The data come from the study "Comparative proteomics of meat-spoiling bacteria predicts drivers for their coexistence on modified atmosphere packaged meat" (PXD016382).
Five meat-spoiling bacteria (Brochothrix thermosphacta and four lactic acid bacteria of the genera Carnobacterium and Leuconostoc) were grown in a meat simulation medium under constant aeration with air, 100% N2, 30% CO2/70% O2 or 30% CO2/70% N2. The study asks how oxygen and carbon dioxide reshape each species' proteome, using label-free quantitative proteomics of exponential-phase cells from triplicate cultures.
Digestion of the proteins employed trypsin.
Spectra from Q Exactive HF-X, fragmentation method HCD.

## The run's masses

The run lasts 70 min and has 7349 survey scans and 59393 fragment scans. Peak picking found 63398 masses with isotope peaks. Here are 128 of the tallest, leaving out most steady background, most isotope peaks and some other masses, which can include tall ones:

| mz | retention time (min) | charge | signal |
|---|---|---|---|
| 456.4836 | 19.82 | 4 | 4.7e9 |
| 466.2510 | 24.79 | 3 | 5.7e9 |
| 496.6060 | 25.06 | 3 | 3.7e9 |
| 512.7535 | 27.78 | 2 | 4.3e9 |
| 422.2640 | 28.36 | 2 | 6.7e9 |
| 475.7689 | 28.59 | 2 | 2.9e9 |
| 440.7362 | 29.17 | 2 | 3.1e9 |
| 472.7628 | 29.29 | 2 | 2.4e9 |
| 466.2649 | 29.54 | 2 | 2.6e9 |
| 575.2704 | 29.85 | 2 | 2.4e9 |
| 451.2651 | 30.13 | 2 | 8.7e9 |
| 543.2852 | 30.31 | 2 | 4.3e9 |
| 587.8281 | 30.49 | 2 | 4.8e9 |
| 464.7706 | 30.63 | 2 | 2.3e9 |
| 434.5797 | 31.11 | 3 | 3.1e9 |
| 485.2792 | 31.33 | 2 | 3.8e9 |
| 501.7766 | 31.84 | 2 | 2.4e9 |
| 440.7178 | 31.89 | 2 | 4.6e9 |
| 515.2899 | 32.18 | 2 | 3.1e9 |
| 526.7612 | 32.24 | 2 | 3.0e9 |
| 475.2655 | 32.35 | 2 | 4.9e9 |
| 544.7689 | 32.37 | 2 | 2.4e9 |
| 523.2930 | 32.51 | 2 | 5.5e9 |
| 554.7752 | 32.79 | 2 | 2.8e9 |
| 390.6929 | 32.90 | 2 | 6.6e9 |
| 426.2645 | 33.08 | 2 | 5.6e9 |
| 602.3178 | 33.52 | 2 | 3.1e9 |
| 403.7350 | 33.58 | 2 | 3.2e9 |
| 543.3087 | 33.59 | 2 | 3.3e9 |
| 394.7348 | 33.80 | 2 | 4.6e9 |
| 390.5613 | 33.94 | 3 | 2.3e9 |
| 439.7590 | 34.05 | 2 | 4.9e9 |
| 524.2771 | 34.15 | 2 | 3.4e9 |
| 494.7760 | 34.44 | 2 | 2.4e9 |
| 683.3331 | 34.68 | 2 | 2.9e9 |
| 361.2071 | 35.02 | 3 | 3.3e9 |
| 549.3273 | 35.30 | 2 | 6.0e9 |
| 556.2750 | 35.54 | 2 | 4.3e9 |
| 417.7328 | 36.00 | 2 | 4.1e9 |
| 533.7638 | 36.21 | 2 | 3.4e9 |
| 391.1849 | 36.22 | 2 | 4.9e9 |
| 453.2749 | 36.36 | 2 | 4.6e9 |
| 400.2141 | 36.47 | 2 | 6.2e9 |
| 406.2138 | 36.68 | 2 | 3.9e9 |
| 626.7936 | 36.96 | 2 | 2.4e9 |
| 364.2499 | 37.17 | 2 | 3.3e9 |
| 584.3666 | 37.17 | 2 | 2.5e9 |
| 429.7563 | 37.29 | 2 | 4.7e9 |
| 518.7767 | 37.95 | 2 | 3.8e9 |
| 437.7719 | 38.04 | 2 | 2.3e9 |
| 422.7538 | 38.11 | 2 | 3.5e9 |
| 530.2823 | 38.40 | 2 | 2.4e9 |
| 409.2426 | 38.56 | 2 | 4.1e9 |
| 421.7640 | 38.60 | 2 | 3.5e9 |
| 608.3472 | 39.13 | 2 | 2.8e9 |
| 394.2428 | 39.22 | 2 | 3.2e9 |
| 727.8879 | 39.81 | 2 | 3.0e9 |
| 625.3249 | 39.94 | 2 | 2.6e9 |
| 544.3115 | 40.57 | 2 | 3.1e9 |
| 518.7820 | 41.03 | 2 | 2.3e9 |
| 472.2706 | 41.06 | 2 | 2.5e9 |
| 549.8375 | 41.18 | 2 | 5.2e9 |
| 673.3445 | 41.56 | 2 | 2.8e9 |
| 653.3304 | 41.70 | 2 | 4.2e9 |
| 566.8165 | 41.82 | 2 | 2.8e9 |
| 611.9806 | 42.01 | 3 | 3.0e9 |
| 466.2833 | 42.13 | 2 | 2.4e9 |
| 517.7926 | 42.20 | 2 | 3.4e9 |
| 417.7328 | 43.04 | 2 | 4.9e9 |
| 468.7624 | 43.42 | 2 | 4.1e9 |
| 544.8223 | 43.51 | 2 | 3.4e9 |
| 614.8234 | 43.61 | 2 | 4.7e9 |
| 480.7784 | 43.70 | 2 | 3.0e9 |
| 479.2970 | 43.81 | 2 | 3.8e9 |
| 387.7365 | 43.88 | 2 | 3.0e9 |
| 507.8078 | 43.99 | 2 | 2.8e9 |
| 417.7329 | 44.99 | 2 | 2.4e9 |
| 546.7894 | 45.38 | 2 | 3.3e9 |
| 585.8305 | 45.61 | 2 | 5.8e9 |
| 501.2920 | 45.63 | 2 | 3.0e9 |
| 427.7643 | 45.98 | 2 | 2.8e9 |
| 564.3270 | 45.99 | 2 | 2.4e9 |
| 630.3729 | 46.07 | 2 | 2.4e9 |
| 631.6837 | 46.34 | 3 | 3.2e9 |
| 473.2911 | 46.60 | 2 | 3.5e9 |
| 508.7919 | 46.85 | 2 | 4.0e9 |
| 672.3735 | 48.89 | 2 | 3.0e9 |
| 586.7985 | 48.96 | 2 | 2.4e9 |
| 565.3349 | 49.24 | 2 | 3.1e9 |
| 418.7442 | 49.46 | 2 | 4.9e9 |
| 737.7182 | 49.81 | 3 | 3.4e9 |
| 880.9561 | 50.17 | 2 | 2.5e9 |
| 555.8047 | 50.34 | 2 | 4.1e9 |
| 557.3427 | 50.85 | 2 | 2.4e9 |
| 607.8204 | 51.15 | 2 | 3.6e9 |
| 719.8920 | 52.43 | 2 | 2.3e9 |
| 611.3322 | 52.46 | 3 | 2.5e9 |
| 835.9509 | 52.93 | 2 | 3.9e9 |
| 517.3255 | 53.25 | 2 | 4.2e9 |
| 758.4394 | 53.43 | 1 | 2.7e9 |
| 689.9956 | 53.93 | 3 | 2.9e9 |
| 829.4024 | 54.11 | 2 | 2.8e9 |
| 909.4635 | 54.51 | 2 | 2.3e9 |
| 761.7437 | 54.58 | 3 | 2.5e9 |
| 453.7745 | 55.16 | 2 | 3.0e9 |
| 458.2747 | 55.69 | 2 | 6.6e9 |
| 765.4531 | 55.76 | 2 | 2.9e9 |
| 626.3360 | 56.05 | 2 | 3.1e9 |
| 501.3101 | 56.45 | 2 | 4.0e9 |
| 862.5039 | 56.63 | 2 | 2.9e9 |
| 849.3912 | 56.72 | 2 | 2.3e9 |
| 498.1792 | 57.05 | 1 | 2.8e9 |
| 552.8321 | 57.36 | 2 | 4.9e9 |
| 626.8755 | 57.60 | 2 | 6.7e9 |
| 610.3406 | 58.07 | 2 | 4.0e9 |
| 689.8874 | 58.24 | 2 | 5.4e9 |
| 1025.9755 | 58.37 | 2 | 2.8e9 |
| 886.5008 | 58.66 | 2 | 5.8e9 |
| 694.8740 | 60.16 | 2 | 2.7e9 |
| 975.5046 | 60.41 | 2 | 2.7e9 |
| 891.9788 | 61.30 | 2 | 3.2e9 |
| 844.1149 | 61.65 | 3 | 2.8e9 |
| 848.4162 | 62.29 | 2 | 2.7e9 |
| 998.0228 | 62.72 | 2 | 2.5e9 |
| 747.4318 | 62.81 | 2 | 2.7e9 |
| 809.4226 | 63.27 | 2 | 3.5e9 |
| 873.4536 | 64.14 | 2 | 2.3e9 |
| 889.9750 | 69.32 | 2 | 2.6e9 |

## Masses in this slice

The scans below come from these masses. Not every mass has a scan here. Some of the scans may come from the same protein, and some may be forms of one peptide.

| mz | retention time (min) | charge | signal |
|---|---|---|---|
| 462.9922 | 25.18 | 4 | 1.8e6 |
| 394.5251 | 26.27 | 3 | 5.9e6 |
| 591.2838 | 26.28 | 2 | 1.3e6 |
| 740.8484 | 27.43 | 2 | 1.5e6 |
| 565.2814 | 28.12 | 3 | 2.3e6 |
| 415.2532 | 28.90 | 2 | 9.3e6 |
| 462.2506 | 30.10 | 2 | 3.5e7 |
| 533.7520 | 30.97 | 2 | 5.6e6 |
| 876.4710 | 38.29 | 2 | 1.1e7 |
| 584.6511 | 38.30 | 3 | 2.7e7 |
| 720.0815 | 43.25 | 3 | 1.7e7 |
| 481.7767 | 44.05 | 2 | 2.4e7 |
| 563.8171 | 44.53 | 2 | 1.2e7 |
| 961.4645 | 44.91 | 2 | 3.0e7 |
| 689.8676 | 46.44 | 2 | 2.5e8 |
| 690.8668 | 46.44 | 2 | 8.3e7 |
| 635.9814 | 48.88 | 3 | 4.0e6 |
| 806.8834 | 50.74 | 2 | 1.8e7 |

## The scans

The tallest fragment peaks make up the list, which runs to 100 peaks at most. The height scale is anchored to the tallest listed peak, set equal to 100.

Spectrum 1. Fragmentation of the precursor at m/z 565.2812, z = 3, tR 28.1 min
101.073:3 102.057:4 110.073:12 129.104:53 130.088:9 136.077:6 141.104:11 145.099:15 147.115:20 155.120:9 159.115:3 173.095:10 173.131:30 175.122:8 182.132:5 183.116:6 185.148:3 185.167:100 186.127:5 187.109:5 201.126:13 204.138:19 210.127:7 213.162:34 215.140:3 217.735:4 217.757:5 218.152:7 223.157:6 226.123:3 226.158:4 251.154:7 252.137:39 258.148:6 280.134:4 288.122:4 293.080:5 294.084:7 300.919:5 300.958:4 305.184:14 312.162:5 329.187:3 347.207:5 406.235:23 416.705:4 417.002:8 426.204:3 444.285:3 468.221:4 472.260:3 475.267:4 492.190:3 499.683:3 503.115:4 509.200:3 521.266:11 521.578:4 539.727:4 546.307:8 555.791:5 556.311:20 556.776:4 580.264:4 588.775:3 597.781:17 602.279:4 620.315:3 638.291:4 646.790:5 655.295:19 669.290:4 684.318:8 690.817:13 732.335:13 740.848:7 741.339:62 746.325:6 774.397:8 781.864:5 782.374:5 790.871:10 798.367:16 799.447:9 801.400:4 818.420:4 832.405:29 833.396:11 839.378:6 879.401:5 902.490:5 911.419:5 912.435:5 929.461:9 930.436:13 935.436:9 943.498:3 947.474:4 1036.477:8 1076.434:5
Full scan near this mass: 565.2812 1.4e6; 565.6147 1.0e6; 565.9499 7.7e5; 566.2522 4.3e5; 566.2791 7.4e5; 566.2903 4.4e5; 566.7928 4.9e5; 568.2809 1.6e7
Annotated peaks: {"185.167": "a2", "741.339": "y14^2+", "129.104": "y1-H2O", "213.162": "b2", "173.131": "VT-CO internal", "406.235": "y4", "147.115": "y1", "655.295": "y12^2+", "204.138": "y2", "597.781": "y11^2+", "798.367": "y7", "145.099": "TA-CO internal", "305.184": "y3", "201.126": "VT internal", "690.817": "y13^2+", "732.335": "y14-H2O^2+", "110.073": "imm. H", "521.266": "y5", "173.095": "TA internal", "790.871": "y15^2+", "130.088": "y1-NH3", "935.436": "y8", "1036.477": "y9", "684.318": "y6", "183.116": "VT-H2O internal", "136.077": "imm. Y", "646.790": "y12-NH3^2+", "186.127": "y2-H2O", "781.864": "y15-H2O^2+", "187.109": "y2-NH3", "468.221": "y8^2+", "288.122": "TAD internal", "588.775": "y11-H2O^2+"}
Putative peptide: IVTADGTTHNYN[+0.9840]TTGK [firm, 98%]

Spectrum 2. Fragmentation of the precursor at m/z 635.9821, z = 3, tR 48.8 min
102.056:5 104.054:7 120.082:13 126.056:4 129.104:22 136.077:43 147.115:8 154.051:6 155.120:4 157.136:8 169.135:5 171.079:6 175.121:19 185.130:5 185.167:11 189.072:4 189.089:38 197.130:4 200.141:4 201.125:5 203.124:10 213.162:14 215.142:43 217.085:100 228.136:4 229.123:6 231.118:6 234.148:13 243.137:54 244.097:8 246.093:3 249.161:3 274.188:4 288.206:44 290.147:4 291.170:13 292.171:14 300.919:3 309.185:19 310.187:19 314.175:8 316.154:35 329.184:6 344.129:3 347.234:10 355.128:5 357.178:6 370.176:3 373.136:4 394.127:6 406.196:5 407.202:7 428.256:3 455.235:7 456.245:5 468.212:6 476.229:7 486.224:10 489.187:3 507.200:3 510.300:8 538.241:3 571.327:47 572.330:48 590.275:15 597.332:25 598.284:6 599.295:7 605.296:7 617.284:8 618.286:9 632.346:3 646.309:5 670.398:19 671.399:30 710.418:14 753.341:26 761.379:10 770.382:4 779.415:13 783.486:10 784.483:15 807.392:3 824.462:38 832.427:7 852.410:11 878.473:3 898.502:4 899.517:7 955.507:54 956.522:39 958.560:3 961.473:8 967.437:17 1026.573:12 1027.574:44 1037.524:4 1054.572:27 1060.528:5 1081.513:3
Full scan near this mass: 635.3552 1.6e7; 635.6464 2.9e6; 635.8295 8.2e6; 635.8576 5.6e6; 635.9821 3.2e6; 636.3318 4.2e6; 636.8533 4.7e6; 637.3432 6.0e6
Annotated peaks: {"136.077": "imm. Y", "753.341": "y5", "175.121": "y1", "967.437": "y7", "590.275": "y4", "292.171": "b2", "852.410": "y6", "476.229": "y3", "455.235": "b3", "290.147": "y2"}
Putative peptide: YKYPGTNIDVYNWDR as its M+2 isotope [good, 90%]

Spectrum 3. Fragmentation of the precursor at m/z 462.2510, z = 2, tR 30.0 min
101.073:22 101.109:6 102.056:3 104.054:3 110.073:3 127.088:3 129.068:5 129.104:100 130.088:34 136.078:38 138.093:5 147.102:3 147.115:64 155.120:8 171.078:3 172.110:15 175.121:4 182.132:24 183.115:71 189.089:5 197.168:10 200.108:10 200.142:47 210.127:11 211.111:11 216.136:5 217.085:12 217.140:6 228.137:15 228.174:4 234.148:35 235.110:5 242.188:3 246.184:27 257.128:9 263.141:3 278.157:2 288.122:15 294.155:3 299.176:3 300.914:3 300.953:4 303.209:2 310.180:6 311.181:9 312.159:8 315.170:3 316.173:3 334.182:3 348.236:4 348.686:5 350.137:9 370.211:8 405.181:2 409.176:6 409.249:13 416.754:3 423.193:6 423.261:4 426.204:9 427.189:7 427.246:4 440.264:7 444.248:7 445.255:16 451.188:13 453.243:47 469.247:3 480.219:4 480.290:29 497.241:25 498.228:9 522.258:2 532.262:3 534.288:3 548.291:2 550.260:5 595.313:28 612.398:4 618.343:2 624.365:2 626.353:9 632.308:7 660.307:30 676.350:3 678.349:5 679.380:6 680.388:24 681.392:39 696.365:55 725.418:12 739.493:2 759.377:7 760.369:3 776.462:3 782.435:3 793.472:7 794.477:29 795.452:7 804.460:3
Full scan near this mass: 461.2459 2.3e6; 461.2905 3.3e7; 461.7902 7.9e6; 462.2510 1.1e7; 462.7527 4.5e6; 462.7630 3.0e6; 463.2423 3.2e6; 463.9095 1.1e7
Annotated peaks: {"129.104": "y1-H2O", "147.115": "y1", "696.365": "y6", "453.243": "prec-H2O^2+", "200.142": "a2", "136.078": "imm. Y", "130.088": "y1-NH3", "660.307": "b6-H2O", "480.290": "y4", "595.313": "y5", "246.184": "y2", "497.241": "b5-H2O", "101.073": "a1", "288.122": "TDA internal", "228.137": "b2", "409.249": "y3", "451.188": "TDAY internal", "217.085": "TD internal", "211.111": "b2-NH3", "210.127": "b2-H2O", "426.204": "b4-H2O", "350.137": "DAY internal", "498.228": "b5-NH3", "312.159": "b3-NH3", "427.189": "b4-NH3", "759.377": "b7-H2O", "101.109": "imm. K", "348.686": "y6^2+", "678.349": "y6-H2O", "189.089": "TD-CO internal", "235.110": "AY internal", "228.174": "y2-H2O", "334.182": "AYV internal", "760.369": "b7-NH3", "263.141": "YV internal"}
Putative peptide: QVTDAYVK [firm, 98%]

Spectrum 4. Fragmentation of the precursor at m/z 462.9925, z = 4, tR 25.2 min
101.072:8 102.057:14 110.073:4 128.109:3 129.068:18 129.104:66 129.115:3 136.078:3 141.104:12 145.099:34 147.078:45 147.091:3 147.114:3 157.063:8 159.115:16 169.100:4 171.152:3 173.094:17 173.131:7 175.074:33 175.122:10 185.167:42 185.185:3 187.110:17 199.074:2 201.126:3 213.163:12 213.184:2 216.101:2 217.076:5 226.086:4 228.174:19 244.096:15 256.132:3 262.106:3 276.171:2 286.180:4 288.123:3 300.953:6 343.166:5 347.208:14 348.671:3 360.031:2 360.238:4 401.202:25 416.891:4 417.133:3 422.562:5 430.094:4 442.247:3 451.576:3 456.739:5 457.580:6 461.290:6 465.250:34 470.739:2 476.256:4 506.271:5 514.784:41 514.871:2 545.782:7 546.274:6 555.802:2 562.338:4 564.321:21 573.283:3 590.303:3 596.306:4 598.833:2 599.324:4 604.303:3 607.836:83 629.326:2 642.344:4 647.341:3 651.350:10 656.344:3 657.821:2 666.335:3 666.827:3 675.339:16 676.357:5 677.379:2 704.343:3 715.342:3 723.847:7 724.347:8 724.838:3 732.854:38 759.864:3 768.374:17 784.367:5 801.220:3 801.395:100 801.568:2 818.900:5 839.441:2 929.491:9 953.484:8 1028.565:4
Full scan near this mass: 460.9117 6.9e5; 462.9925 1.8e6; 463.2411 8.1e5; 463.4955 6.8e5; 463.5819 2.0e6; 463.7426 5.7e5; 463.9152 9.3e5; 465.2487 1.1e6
Relative to scan 1, the neutral mass is about 155.12 Da heavier. The peaks in common include that scan's b2. Moved by the same mass, divided by the ion's charge: scan 1's y6 to 839.441 (y7 here), y7 to 953.484 (y8 here), y8^2+ to 545.782 (y9^2+ here), y11^2+ to 675.339 (y12^2+ here), y12^2+ to 732.854 (y13^2+ here).
Annotated peaks: {"185.167": "a2", "732.854": "y13^2+", "768.374": "y14^2+", "675.339": "y12^2+", "213.163": "b2", "175.122": "y1", "724.347": "y13-NH3^2+", "953.484": "y8", "723.847": "y13-H2O^2+", "545.782": "y9^2+", "546.274": "y15^3+", "461.290": "y4", "818.900": "y15^2+", "562.338": "y5", "110.073": "imm. H", "596.306": "y10^2+", "360.238": "y3", "666.335": "y12-H2O^2+", "759.864": "y14-NH3^2+", "666.827": "y12-NH3^2+", "129.115": "imm. R", "136.078": "imm. Y", "839.441": "y7"}
Putative peptide: IVTADGTTHNYNTTGKR [firm, 99%]

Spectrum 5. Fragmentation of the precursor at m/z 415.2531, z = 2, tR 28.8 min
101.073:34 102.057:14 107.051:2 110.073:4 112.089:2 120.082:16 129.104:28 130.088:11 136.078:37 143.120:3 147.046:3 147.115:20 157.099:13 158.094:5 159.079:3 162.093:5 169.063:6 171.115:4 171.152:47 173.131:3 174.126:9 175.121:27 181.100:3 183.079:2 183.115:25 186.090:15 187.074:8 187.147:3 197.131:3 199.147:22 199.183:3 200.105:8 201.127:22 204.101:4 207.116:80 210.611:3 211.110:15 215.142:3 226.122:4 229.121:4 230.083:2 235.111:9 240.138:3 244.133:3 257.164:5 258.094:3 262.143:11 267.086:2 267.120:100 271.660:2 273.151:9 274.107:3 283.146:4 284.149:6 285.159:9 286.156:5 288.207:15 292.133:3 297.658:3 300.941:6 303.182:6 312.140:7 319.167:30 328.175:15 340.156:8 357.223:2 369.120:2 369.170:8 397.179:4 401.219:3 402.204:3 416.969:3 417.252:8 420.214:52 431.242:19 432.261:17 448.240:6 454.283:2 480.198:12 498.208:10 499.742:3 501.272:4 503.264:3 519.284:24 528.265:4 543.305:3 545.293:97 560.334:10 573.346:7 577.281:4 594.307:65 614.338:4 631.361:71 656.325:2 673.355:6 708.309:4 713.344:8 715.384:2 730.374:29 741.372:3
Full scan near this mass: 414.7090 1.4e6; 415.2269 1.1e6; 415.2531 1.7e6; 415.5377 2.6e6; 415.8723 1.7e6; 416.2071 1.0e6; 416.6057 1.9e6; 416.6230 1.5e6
Annotated peaks: {"631.361": "y6", "171.152": "a2", "101.073": "imm. Q", "175.121": "y1", "199.147": "b2", "432.261": "y4", "158.094": "y1-NH3", "614.338": "y6-NH3", "271.660": "y5-H2O^2+", "112.089": "imm. R-NH3"}
Putative peptide: VVAQIGSR [tentative, 45%]

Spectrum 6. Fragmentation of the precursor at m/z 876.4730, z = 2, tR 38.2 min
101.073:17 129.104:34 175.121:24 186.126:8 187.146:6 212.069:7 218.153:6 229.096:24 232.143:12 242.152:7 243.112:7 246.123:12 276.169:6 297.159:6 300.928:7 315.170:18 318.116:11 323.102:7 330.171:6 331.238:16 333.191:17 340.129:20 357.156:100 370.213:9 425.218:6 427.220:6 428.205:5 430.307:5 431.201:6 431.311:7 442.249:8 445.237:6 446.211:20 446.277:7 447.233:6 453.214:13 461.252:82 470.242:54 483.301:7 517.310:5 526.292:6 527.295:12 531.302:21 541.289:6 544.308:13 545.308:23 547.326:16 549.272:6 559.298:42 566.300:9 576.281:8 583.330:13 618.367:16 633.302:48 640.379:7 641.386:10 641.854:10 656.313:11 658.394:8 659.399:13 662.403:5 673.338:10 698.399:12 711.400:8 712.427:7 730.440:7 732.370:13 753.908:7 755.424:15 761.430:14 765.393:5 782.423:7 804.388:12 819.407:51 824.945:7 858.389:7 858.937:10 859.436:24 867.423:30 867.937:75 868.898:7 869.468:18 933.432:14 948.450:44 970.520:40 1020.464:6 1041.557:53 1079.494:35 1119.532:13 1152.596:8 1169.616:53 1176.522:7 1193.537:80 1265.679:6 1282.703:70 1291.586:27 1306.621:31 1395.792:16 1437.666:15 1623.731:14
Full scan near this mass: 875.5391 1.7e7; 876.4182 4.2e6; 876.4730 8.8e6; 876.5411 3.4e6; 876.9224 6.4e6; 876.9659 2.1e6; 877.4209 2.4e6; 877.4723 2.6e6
Annotated peaks: {"357.156": "b3", "1282.703": "y12", "470.242": "b4", "1041.557": "y10", "1169.616": "y11", "970.520": "y9", "175.121": "y1", "229.096": "b2", "340.129": "b3-NH3", "869.468": "y8", "333.191": "y3", "101.073": "imm. Q", "1395.792": "y13", "547.326": "y5", "618.367": "y6", "755.424": "y7", "453.214": "b4-NH3", "583.330": "b5", "232.143": "y2", "698.399": "y13^2+", "641.854": "y12^2+", "566.300": "b5-NH3", "1152.596": "y11-NH3", "442.249": "a4", "483.301": "QILQ internal", "212.069": "b2-NH3", "446.277": "y4", "242.152": "QI internal", "243.112": "NQ internal", "782.423": "b7", "753.908": "y14-NH3^2+", "1265.679": "y12-NH3", "765.393": "b7-NH3"}
Putative peptide: NNQILQATNHATLTGR [firm, 99%]

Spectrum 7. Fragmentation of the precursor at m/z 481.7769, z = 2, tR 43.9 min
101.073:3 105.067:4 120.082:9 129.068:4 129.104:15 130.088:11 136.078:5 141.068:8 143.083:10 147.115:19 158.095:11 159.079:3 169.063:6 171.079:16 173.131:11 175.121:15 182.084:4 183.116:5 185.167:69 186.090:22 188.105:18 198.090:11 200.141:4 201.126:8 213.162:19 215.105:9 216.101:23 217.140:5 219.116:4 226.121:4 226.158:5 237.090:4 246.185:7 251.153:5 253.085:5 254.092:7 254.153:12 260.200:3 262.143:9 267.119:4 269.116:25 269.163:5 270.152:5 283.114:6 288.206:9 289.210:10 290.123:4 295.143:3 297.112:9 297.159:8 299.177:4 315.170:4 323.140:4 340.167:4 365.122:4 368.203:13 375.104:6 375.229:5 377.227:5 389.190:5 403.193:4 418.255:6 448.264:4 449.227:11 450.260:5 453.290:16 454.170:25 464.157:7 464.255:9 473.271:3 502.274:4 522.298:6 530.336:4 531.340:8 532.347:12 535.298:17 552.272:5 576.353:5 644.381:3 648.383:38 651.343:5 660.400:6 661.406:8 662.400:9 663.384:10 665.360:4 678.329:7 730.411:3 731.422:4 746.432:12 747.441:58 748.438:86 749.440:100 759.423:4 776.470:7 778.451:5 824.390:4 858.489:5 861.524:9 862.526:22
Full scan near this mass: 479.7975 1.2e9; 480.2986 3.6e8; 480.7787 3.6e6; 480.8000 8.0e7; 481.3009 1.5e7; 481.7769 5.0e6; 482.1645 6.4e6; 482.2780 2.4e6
Annotated peaks: {"648.383": "y6", "216.101": "b2", "147.115": "y1", "188.105": "a2", "535.298": "y5", "129.104": "y1-H2O", "130.088": "y1-NH3", "198.090": "b2-H2O", "297.159": "b3-H2O", "246.185": "y2", "389.190": "SAMV internal", "377.227": "y3", "290.123": "SAM internal", "315.170": "b3", "448.264": "y4"}
Putative peptide: NTVLSAMVK [firm, 99%]

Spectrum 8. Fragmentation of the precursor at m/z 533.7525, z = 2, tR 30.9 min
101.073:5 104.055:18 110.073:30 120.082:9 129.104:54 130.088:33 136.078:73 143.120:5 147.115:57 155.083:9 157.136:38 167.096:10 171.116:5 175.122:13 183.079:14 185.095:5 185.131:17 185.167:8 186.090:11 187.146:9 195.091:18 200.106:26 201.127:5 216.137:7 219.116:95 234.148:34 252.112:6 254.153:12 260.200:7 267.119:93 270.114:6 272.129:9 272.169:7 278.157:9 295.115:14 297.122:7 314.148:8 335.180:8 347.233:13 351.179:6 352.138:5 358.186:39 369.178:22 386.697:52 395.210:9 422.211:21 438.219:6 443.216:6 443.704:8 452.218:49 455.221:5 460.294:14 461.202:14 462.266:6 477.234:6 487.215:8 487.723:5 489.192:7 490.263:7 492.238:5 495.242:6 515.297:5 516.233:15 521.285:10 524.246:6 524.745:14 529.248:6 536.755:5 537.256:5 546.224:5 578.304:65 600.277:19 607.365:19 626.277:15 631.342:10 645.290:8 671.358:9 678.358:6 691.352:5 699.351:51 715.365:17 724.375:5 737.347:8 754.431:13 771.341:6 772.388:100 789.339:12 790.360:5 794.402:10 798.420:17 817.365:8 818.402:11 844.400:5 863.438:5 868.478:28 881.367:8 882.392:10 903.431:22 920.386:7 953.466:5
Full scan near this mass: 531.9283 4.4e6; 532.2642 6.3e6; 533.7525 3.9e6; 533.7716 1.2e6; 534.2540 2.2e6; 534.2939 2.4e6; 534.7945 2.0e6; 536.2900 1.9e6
Annotated peaks: {"772.388": "y8", "267.119": "a2", "136.078": "imm. Y", "578.304": "y6", "147.115": "y1", "129.104": "y1-H2O", "386.697": "y8^2+", "452.218": "y9^2+", "358.186": "y7^2+", "130.088": "y1-NH3", "110.073": "imm. H", "903.431": "y9", "422.211": "y4", "104.055": "imm. M", "195.091": "GH internal", "715.365": "y7", "295.115": "b2", "524.745": "prec-H2O^2+", "789.339": "b8", "167.096": "GH-CO internal", "521.285": "y5", "278.157": "y2", "645.290": "b6", "335.180": "y3", "443.704": "y9-NH3^2+", "920.386": "b9", "351.179": "GHGV internal", "443.216": "y9-H2O^2+", "771.341": "b8-H2O", "252.112": "GHG internal", "546.224": "b5", "352.138": "b3"}
Putative peptide: YMGHGVSGMK [firm, 99%]

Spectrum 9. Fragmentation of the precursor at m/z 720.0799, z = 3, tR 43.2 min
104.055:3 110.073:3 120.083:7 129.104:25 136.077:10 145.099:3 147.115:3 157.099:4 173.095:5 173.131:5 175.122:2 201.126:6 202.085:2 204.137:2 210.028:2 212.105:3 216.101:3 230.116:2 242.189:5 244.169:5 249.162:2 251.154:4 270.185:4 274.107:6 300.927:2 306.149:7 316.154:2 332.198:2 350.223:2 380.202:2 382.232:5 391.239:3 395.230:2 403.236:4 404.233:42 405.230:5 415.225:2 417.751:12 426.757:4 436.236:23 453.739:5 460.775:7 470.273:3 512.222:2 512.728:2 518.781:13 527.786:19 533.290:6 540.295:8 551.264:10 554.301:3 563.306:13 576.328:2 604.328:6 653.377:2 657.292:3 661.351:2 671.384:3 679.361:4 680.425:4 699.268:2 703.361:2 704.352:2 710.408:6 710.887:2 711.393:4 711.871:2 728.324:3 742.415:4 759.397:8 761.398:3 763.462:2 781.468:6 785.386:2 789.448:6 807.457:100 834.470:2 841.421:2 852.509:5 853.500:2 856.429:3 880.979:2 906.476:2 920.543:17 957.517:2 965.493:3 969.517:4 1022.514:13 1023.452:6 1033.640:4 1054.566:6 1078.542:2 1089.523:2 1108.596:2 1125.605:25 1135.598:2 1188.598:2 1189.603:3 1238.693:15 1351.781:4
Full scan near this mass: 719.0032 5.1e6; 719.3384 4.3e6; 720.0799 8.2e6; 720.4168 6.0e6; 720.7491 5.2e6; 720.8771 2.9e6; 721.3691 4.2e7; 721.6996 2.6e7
Annotated peaks: {"807.457": "y8", "404.233": "y8^2+", "129.104": "a2", "1125.605": "b12", "436.236": "GLHQ internal", "527.786": "b11^2+", "920.543": "y9", "1238.693": "b13", "518.781": "b11-H2O^2+", "563.306": "b12^2+", "417.751": "b9-H2O^2+", "540.295": "y5", "460.775": "y9^2+", "274.107": "ASD internal", "533.290": "PGLHQ internal", "604.328": "PGLHQA internal", "710.408": "y7", "781.468": "b8", "1054.566": "b11", "405.230": "PGLH internal", "852.509": "b9", "173.095": "AT internal", "382.232": "b8-H2O^2+", "242.189": "a3", "251.154": "LH internal", "157.099": "b2", "270.185": "b3", "1351.781": "b14", "426.757": "b9^2+", "403.236": "y4", "147.115": "y1", "391.239": "b8^2+", "554.301": "b12-H2O^2+", "110.073": "imm. H", "212.105": "PN internal", "470.273": "b10^2+", "145.099": "AT-CO internal", "763.462": "b8-H2O", "332.198": "b7-NH3^2+", "653.377": "y6", "880.979": "y18^2+", "204.137": "y2"}
Putative peptide: GVIKPNATASDAIIPGLHQAGK [firm, 99%]

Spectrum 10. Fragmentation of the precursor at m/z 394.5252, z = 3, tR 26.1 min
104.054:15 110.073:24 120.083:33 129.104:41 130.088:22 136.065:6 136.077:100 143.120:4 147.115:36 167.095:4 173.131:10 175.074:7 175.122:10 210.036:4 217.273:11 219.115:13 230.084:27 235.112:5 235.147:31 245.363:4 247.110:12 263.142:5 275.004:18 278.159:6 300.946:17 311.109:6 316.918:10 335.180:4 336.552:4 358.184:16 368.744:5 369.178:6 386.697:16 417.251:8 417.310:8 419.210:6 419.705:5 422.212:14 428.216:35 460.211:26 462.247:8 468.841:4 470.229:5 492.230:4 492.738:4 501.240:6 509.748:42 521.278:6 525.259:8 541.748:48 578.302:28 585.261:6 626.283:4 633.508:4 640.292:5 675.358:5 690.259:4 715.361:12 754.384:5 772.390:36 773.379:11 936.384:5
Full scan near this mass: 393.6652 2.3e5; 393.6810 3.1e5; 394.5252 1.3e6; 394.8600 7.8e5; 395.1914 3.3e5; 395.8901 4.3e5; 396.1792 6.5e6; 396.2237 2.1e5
Relative to scan 8, the neutral mass is about 115.06 Da heavier. Recurring here: scan 8's y3, y4, y5, y6, y7, y7^2+, y8 and y8^2+.
Annotated peaks: {"136.077": "imm. Y", "541.748": "y10^2+", "509.748": "y10-CH4SO^2+", "129.104": "y1-H2O", "772.390": "y8", "147.115": "y1", "428.216": "y9-CH4SO^2+", "235.147": "a2", "578.302": "y6", "460.211": "y9^2+", "110.073": "imm. H", "130.088": "y1-NH3", "386.697": "y8^2+", "358.184": "y7^2+", "104.054": "imm. M", "422.212": "y4", "715.361": "y7", "311.109": "YM[+15.9949] internal", "521.278": "y5", "278.159": "y2", "754.384": "y8-H2O", "263.142": "b2", "335.180": "y3"}
Putative peptide: VYM[+15.9949]GHGVSGMK [firm, 99%]

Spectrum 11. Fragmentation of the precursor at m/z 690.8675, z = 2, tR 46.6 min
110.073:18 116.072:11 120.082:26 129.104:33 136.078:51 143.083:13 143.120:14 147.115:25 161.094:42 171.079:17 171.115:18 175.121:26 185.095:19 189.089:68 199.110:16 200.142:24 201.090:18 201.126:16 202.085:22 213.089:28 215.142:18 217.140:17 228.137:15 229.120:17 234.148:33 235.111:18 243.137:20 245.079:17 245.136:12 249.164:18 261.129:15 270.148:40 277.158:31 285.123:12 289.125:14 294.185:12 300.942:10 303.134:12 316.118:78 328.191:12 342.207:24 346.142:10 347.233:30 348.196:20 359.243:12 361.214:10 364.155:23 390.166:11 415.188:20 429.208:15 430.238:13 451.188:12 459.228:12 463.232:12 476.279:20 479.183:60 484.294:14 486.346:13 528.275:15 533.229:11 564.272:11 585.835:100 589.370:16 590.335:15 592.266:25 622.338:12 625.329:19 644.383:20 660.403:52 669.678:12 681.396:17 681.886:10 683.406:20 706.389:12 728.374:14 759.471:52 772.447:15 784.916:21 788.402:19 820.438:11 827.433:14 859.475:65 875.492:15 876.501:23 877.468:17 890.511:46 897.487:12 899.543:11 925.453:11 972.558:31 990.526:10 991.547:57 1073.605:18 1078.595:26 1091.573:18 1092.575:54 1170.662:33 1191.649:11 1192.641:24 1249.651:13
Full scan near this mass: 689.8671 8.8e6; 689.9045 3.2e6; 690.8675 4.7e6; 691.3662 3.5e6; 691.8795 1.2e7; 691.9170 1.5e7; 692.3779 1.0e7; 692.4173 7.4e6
Annotated peaks: {"189.089": "b2", "1092.575": "y10 isotope", "161.094": "a2", "270.148": "b3-H2O", "129.104": "y1-H2O", "147.115": "y1", "876.501": "y8 isotope", "1091.573": "y10", "171.079": "b2-H2O", "875.492": "y8", "990.526": "y9"}
Putative peptide: TSVTDGLQDLTTK as its M+2 isotope [fair, 80%]

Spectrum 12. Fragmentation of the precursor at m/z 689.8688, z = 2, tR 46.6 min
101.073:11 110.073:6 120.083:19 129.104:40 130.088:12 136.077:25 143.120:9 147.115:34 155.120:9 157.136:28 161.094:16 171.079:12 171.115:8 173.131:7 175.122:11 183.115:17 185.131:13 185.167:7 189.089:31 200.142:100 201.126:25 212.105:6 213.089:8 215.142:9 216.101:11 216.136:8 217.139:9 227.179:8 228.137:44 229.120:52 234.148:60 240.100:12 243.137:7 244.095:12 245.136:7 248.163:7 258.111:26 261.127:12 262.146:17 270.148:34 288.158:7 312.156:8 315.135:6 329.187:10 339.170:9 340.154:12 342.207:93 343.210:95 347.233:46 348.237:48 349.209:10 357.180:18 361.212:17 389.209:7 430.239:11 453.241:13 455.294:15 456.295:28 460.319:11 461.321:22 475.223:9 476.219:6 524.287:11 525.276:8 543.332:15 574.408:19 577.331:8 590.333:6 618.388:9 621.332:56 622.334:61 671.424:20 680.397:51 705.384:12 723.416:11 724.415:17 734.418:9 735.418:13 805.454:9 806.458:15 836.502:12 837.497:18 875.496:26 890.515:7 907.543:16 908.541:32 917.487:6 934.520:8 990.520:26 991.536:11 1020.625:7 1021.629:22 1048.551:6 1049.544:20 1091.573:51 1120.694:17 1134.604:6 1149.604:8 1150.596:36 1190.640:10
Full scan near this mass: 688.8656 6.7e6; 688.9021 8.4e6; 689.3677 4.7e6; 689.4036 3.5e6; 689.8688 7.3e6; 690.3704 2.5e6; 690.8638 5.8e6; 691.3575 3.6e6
Annotated peaks: {"1091.573": "y10", "129.104": "y1-H2O", "270.148": "b3-H2O", "147.115": "y1", "189.089": "b2", "875.496": "y8", "990.520": "y9", "361.212": "a4", "161.094": "a2", "130.088": "y1-NH3", "705.384": "y6", "171.079": "b2-H2O", "101.073": "imm. Q", "1190.640": "y11", "349.209": "y3", "577.331": "y5", "288.158": "b3", "248.163": "y2", "389.209": "b4"}
Putative peptide: TSVTDGLQDLTTK [good, 90%]
Apparently also in the isolation window: QEVIALAETFKK/2 at m/z 688.90, with b2 258.111, b3 357.180, y6 723.416, y7 836.502, y9 1020.625

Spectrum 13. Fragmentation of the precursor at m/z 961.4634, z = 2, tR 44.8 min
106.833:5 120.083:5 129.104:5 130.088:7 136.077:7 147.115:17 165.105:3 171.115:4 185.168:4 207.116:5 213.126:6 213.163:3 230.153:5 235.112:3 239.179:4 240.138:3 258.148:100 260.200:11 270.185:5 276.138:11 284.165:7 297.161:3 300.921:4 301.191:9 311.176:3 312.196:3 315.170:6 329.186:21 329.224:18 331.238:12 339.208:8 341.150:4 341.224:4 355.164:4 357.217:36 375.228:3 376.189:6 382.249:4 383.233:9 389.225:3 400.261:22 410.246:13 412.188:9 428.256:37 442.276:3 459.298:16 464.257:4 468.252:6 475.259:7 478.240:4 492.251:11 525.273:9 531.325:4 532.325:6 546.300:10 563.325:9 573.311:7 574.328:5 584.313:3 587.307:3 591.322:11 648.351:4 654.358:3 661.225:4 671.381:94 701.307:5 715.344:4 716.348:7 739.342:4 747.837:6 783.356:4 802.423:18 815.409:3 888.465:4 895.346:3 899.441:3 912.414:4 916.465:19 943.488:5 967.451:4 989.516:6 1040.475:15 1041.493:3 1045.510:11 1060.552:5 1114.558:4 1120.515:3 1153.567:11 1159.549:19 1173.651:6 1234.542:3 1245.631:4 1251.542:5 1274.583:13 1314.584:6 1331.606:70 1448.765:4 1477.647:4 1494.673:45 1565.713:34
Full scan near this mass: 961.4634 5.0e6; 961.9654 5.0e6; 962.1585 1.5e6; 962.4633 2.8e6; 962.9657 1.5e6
Annotated peaks: {"258.148": "b3", "671.381": "y6", "1331.606": "y12", "1494.673": "y13", "428.256": "b5", "357.217": "b4", "1565.713": "y14", "400.261": "a5", "1159.549": "y10", "916.465": "y8", "802.423": "y7", "329.224": "a4", "147.115": "y1", "459.298": "y4", "1274.583": "y11", "410.246": "b5-H2O", "331.238": "y3", "1045.510": "y9", "260.200": "y2", "591.322": "b6", "525.273": "PDQAI internal", "412.188": "PDQA internal", "563.325": "a6", "339.208": "b4-H2O", "136.077": "imm. Y", "573.311": "b6-H2O", "130.088": "y1-NH3", "1314.584": "y12-NH3", "747.837": "y13^2+", "1251.542": "b12", "230.153": "a3", "207.116": "AY-CO internal", "129.104": "y1-H2O", "574.328": "y5", "270.185": "GLV internal", "171.115": "GL internal", "341.150": "PDQ internal", "783.356": "y14^2+", "185.168": "LV-CO internal", "341.224": "GLVA internal", "1477.647": "y13-NH3", "213.163": "LV internal", "235.112": "AY internal", "240.138": "b3-H2O", "442.276": "y4-NH3", "654.358": "y6-NH3", "899.441": "y8-NH3"}
Putative peptide: SGLVAYGDNENMPDQAIK [firm, 99%]

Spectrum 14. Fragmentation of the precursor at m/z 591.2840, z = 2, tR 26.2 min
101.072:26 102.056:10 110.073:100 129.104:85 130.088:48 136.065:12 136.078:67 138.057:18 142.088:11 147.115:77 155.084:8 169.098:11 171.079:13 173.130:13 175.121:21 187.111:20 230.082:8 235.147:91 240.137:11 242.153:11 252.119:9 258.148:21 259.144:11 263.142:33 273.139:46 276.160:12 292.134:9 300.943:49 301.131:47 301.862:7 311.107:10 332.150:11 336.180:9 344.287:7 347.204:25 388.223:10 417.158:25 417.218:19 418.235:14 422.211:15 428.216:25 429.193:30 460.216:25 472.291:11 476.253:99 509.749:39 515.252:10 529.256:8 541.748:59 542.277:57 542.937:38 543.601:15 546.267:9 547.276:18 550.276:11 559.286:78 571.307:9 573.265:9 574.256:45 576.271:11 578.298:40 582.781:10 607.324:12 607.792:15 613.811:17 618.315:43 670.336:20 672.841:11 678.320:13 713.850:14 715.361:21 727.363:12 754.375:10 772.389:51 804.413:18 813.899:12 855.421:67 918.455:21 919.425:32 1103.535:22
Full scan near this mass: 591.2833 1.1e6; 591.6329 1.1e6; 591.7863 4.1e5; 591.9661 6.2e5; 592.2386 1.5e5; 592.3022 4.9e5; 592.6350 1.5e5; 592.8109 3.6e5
Same neutral mass as scan 10, in a different charge state and at about the same time. Shared peaks include that scan's b2, y1, y4, y6, y7, y8, y9^2+ and y10^2+.
Annotated peaks: {"110.073": "imm. H", "235.147": "a2", "129.104": "y1-H2O", "559.286": "prec-CH4SO^2+", "147.115": "y1", "855.421": "y9-CH4SO", "136.078": "imm. Y", "541.748": "y10^2+", "772.389": "y8", "130.088": "y1-NH3", "578.298": "y6", "509.749": "y10-CH4SO^2+", "263.142": "b2", "919.425": "y9", "428.216": "y9-CH4SO^2+", "460.216": "y9^2+", "715.361": "y7", "422.211": "y4", "754.375": "y8-H2O"}
Putative peptide: VYM[+15.9949]GHGVSGMK [firm, 99%]

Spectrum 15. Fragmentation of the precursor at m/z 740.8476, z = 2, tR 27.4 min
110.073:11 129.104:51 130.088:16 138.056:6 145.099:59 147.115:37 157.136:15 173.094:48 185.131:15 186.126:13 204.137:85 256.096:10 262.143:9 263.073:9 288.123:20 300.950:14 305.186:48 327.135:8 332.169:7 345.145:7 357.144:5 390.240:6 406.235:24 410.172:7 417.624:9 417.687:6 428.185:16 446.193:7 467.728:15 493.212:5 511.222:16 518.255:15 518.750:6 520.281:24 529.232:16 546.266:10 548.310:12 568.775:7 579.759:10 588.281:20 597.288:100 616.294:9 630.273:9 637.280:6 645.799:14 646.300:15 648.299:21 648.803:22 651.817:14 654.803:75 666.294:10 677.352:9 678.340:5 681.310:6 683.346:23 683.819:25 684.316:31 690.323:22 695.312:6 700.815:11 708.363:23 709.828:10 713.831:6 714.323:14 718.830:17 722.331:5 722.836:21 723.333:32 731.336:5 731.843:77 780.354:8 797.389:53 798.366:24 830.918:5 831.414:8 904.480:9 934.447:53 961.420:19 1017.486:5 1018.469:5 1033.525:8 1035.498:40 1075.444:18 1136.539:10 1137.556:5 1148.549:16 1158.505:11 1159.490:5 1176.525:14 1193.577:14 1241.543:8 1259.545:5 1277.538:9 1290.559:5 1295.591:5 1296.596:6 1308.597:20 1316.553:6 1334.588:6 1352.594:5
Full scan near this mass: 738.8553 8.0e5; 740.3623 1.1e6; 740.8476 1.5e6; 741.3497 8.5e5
Compared with scan 1, this peptide measures about 213.14 Da lighter. Shared peaks include scan 1's y1, y2, y3 and y4.
Annotated peaks: {"597.288": "y11^2+", "204.137": "y2", "731.843": "prec-H2O^2+", "654.803": "y12^2+", "145.099": "a2", "797.389": "y7", "934.447": "y8", "129.104": "y1-H2O", "305.186": "y3", "173.094": "b2", "1035.498": "y9", "147.115": "y1", "406.235": "y4", "520.281": "y5", "683.346": "y6", "690.323": "y13^2+", "1308.597": "y12", "588.281": "y11-H2O^2+", "288.123": "b3", "961.420": "b9", "529.232": "b6-H2O", "428.185": "b5-H2O", "130.088": "y1-NH3", "518.255": "y9^2+", "646.300": "y12-H2O^2+ isotope", "467.728": "y8^2+", "1193.577": "y11", "645.799": "y12-H2O^2+", "186.126": "y2-H2O", "110.073": "imm. H", "1158.505": "b11-H2O", "1136.539": "y10", "666.294": "b7-H2O", "630.273": "b12-H2O^2+", "327.135": "b4-H2O", "345.145": "b4", "568.775": "y10^2+", "446.193": "b5", "1334.588": "b13", "681.310": "y13-H2O^2+", "1159.490": "b11-NH3", "493.212": "NYNT internal", "1018.469": "y9-NH3", "1259.545": "b12-H2O", "1017.486": "y9-H2O"}
Putative peptide: TADGTTHNYNTTGK [firm, 99%]

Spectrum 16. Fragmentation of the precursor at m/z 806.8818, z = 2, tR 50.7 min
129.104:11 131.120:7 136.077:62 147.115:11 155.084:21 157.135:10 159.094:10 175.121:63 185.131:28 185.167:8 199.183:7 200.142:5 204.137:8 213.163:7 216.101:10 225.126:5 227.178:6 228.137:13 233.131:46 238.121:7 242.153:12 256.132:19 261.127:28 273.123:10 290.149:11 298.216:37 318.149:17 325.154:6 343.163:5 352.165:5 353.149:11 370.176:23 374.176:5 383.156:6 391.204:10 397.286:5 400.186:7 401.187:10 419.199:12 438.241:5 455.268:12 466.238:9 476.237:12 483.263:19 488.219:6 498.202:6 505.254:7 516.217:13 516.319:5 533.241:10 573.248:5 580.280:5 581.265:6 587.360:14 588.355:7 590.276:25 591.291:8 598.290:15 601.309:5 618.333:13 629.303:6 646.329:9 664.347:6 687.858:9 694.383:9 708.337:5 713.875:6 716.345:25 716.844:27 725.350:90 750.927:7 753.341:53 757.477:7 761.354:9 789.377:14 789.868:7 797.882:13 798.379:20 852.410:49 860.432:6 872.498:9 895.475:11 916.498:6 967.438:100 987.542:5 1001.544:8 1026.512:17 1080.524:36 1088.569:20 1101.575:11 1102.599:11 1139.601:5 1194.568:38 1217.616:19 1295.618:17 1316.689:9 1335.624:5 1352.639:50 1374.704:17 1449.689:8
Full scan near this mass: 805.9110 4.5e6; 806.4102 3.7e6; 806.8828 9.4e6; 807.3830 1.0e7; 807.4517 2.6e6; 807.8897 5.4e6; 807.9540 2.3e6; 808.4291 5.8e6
Annotated peaks: {"967.438": "y7", "725.350": "y12^2+", "175.121": "y1", "136.077": "imm. Y", "753.341": "y5", "1352.639": "y11", "852.410": "y6", "233.131": "a2", "1194.568": "y9", "1080.524": "y8", "261.127": "b2", "716.844": "y12-NH3^2+", "590.276": "y4", "716.345": "y12-H2O^2+", "370.176": "PGTN internal", "155.084": "PG internal", "798.379": "prec-H2O^2+ isotope", "483.263": "PGTNI internal", "256.132": "PGT internal", "1295.618": "y10", "318.149": "b3", "598.290": "PGTNID internal", "228.137": "NI internal", "797.882": "prec-H2O^2+", "618.333": "a6", "516.217": "b5-NH3", "419.199": "b4", "290.149": "y2", "401.187": "b4-H2O", "159.094": "imm. W", "391.204": "a4", "533.241": "b5", "273.123": "y2-NH3", "216.101": "TN internal", "761.354": "b7", "646.329": "b6", "1449.689": "y12", "238.121": "PGT-H2O internal", "629.303": "b6-NH3", "860.432": "b8", "343.163": "NID internal", "573.248": "y4-NH3", "200.142": "NI-CO internal", "1335.624": "y11-NH3"}
Putative peptide: YPGTNIDVYNWDR [firm, 99%]
Apparently also in the isolation window: ALLVESEDAVAQQIK/2 at m/z 807.45, with y1 147.115, b2 185.131, b3 298.216, b4 397.286, y4 516.319, y5 587.360, y8 872.498, y9 1001.544, y10 1088.569, y11 1217.616, y12 1316.689

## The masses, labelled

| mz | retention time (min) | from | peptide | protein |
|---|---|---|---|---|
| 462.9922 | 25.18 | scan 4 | IVTADGTTHNYNTTGKR | Multimodular transpeptidase-transglycosylase / Penicillin-binding protein 1A/1B (PBP1) (A0ABP2B1I1) |
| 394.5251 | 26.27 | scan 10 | VYM[+15.9949]GHGVSGMK | Multimodular transpeptidase-transglycosylase / Penicillin-binding protein 1A/1B (PBP1) (A0ABP2B1I1) |
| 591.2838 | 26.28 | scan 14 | VYM[+15.9949]GHGVSGMK | Multimodular transpeptidase-transglycosylase / Penicillin-binding protein 1A/1B (PBP1) (A0ABP2B1I1) |
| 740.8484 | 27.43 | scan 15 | TADGTTHNYNTTGK | Multimodular transpeptidase-transglycosylase / Penicillin-binding protein 1A/1B (PBP1) (A0ABP2B1I1) |
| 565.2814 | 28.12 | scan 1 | IVTADGTTHNYN[+0.9840]TTGK | Multimodular transpeptidase-transglycosylase / Penicillin-binding protein 1A/1B (PBP1) (A0ABP2B1I1) |
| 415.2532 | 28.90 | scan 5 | VVAQIGSR (only a guess) | Multimodular transpeptidase-transglycosylase / Penicillin-binding protein 1A/1B (PBP1) (A0ABP2B1I1), if the peptide is right |
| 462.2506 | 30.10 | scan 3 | QVTDAYVK | Multimodular transpeptidase-transglycosylase / Penicillin-binding protein 1A/1B (PBP1) (A0ABP2B1I1) |
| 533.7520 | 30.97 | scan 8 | YMGHGVSGMK | Multimodular transpeptidase-transglycosylase / Penicillin-binding protein 1A/1B (PBP1) (A0ABP2B1I1) |
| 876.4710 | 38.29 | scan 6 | NNQILQATNHATLTGR | Multimodular transpeptidase-transglycosylase / Penicillin-binding protein 1A/1B (PBP1) (A0ABP2B1I1) |
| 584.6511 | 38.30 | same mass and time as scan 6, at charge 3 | NNQILQATNHATLTGR | Multimodular transpeptidase-transglycosylase / Penicillin-binding protein 1A/1B (PBP1) (A0ABP2B1I1) |
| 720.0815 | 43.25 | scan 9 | GVIKPNATASDAIIPGLHQAGK | Multimodular transpeptidase-transglycosylase / Penicillin-binding protein 1A/1B (PBP1) (A0ABP2B1I1) |
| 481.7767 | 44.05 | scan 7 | NTVLSAMVK | Multimodular transpeptidase-transglycosylase / Penicillin-binding protein 1A/1B (PBP1) (A0ABP2B1I1) |
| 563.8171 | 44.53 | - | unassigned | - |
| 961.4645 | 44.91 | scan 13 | SGLVAYGDNENMPDQAIK | Multimodular transpeptidase-transglycosylase / Penicillin-binding protein 1A/1B (PBP1) (A0ABP2B1I1) |
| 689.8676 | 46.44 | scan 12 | TSVTDGLQDLTTK | Multimodular transpeptidase-transglycosylase / Penicillin-binding protein 1A/1B (PBP1) (A0ABP2B1I1) |
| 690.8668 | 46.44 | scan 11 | TSVTDGLQDLTTK as its M+2 isotope (uncertain) | Multimodular transpeptidase-transglycosylase / Penicillin-binding protein 1A/1B (PBP1) (A0ABP2B1I1), if the peptide is right |
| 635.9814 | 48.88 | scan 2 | YKYPGTNIDVYNWDR as its M+2 isotope | Multimodular transpeptidase-transglycosylase / Penicillin-binding protein 1A/1B (PBP1) (A0ABP2B1I1) |
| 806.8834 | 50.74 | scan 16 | YPGTNIDVYNWDR | Multimodular transpeptidase-transglycosylase / Penicillin-binding protein 1A/1B (PBP1) (A0ABP2B1I1) |

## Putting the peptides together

- Scans 1, 2, 3, 4, 6, 7, 8, 9, 10, 12, 13, 14, 15 and 16: 13 peptides of Multimodular transpeptidase-transglycosylase / Penicillin-binding protein 1A/1B (PBP1) (C122C_1838, A0ABP2B1I1). These scans cover residues 213-223, 270-278, 293-305, 314-321, 391-406, 438-452, 536-552 and 568-607 of its 722 residues. Scans 5 and 11 may belong here too.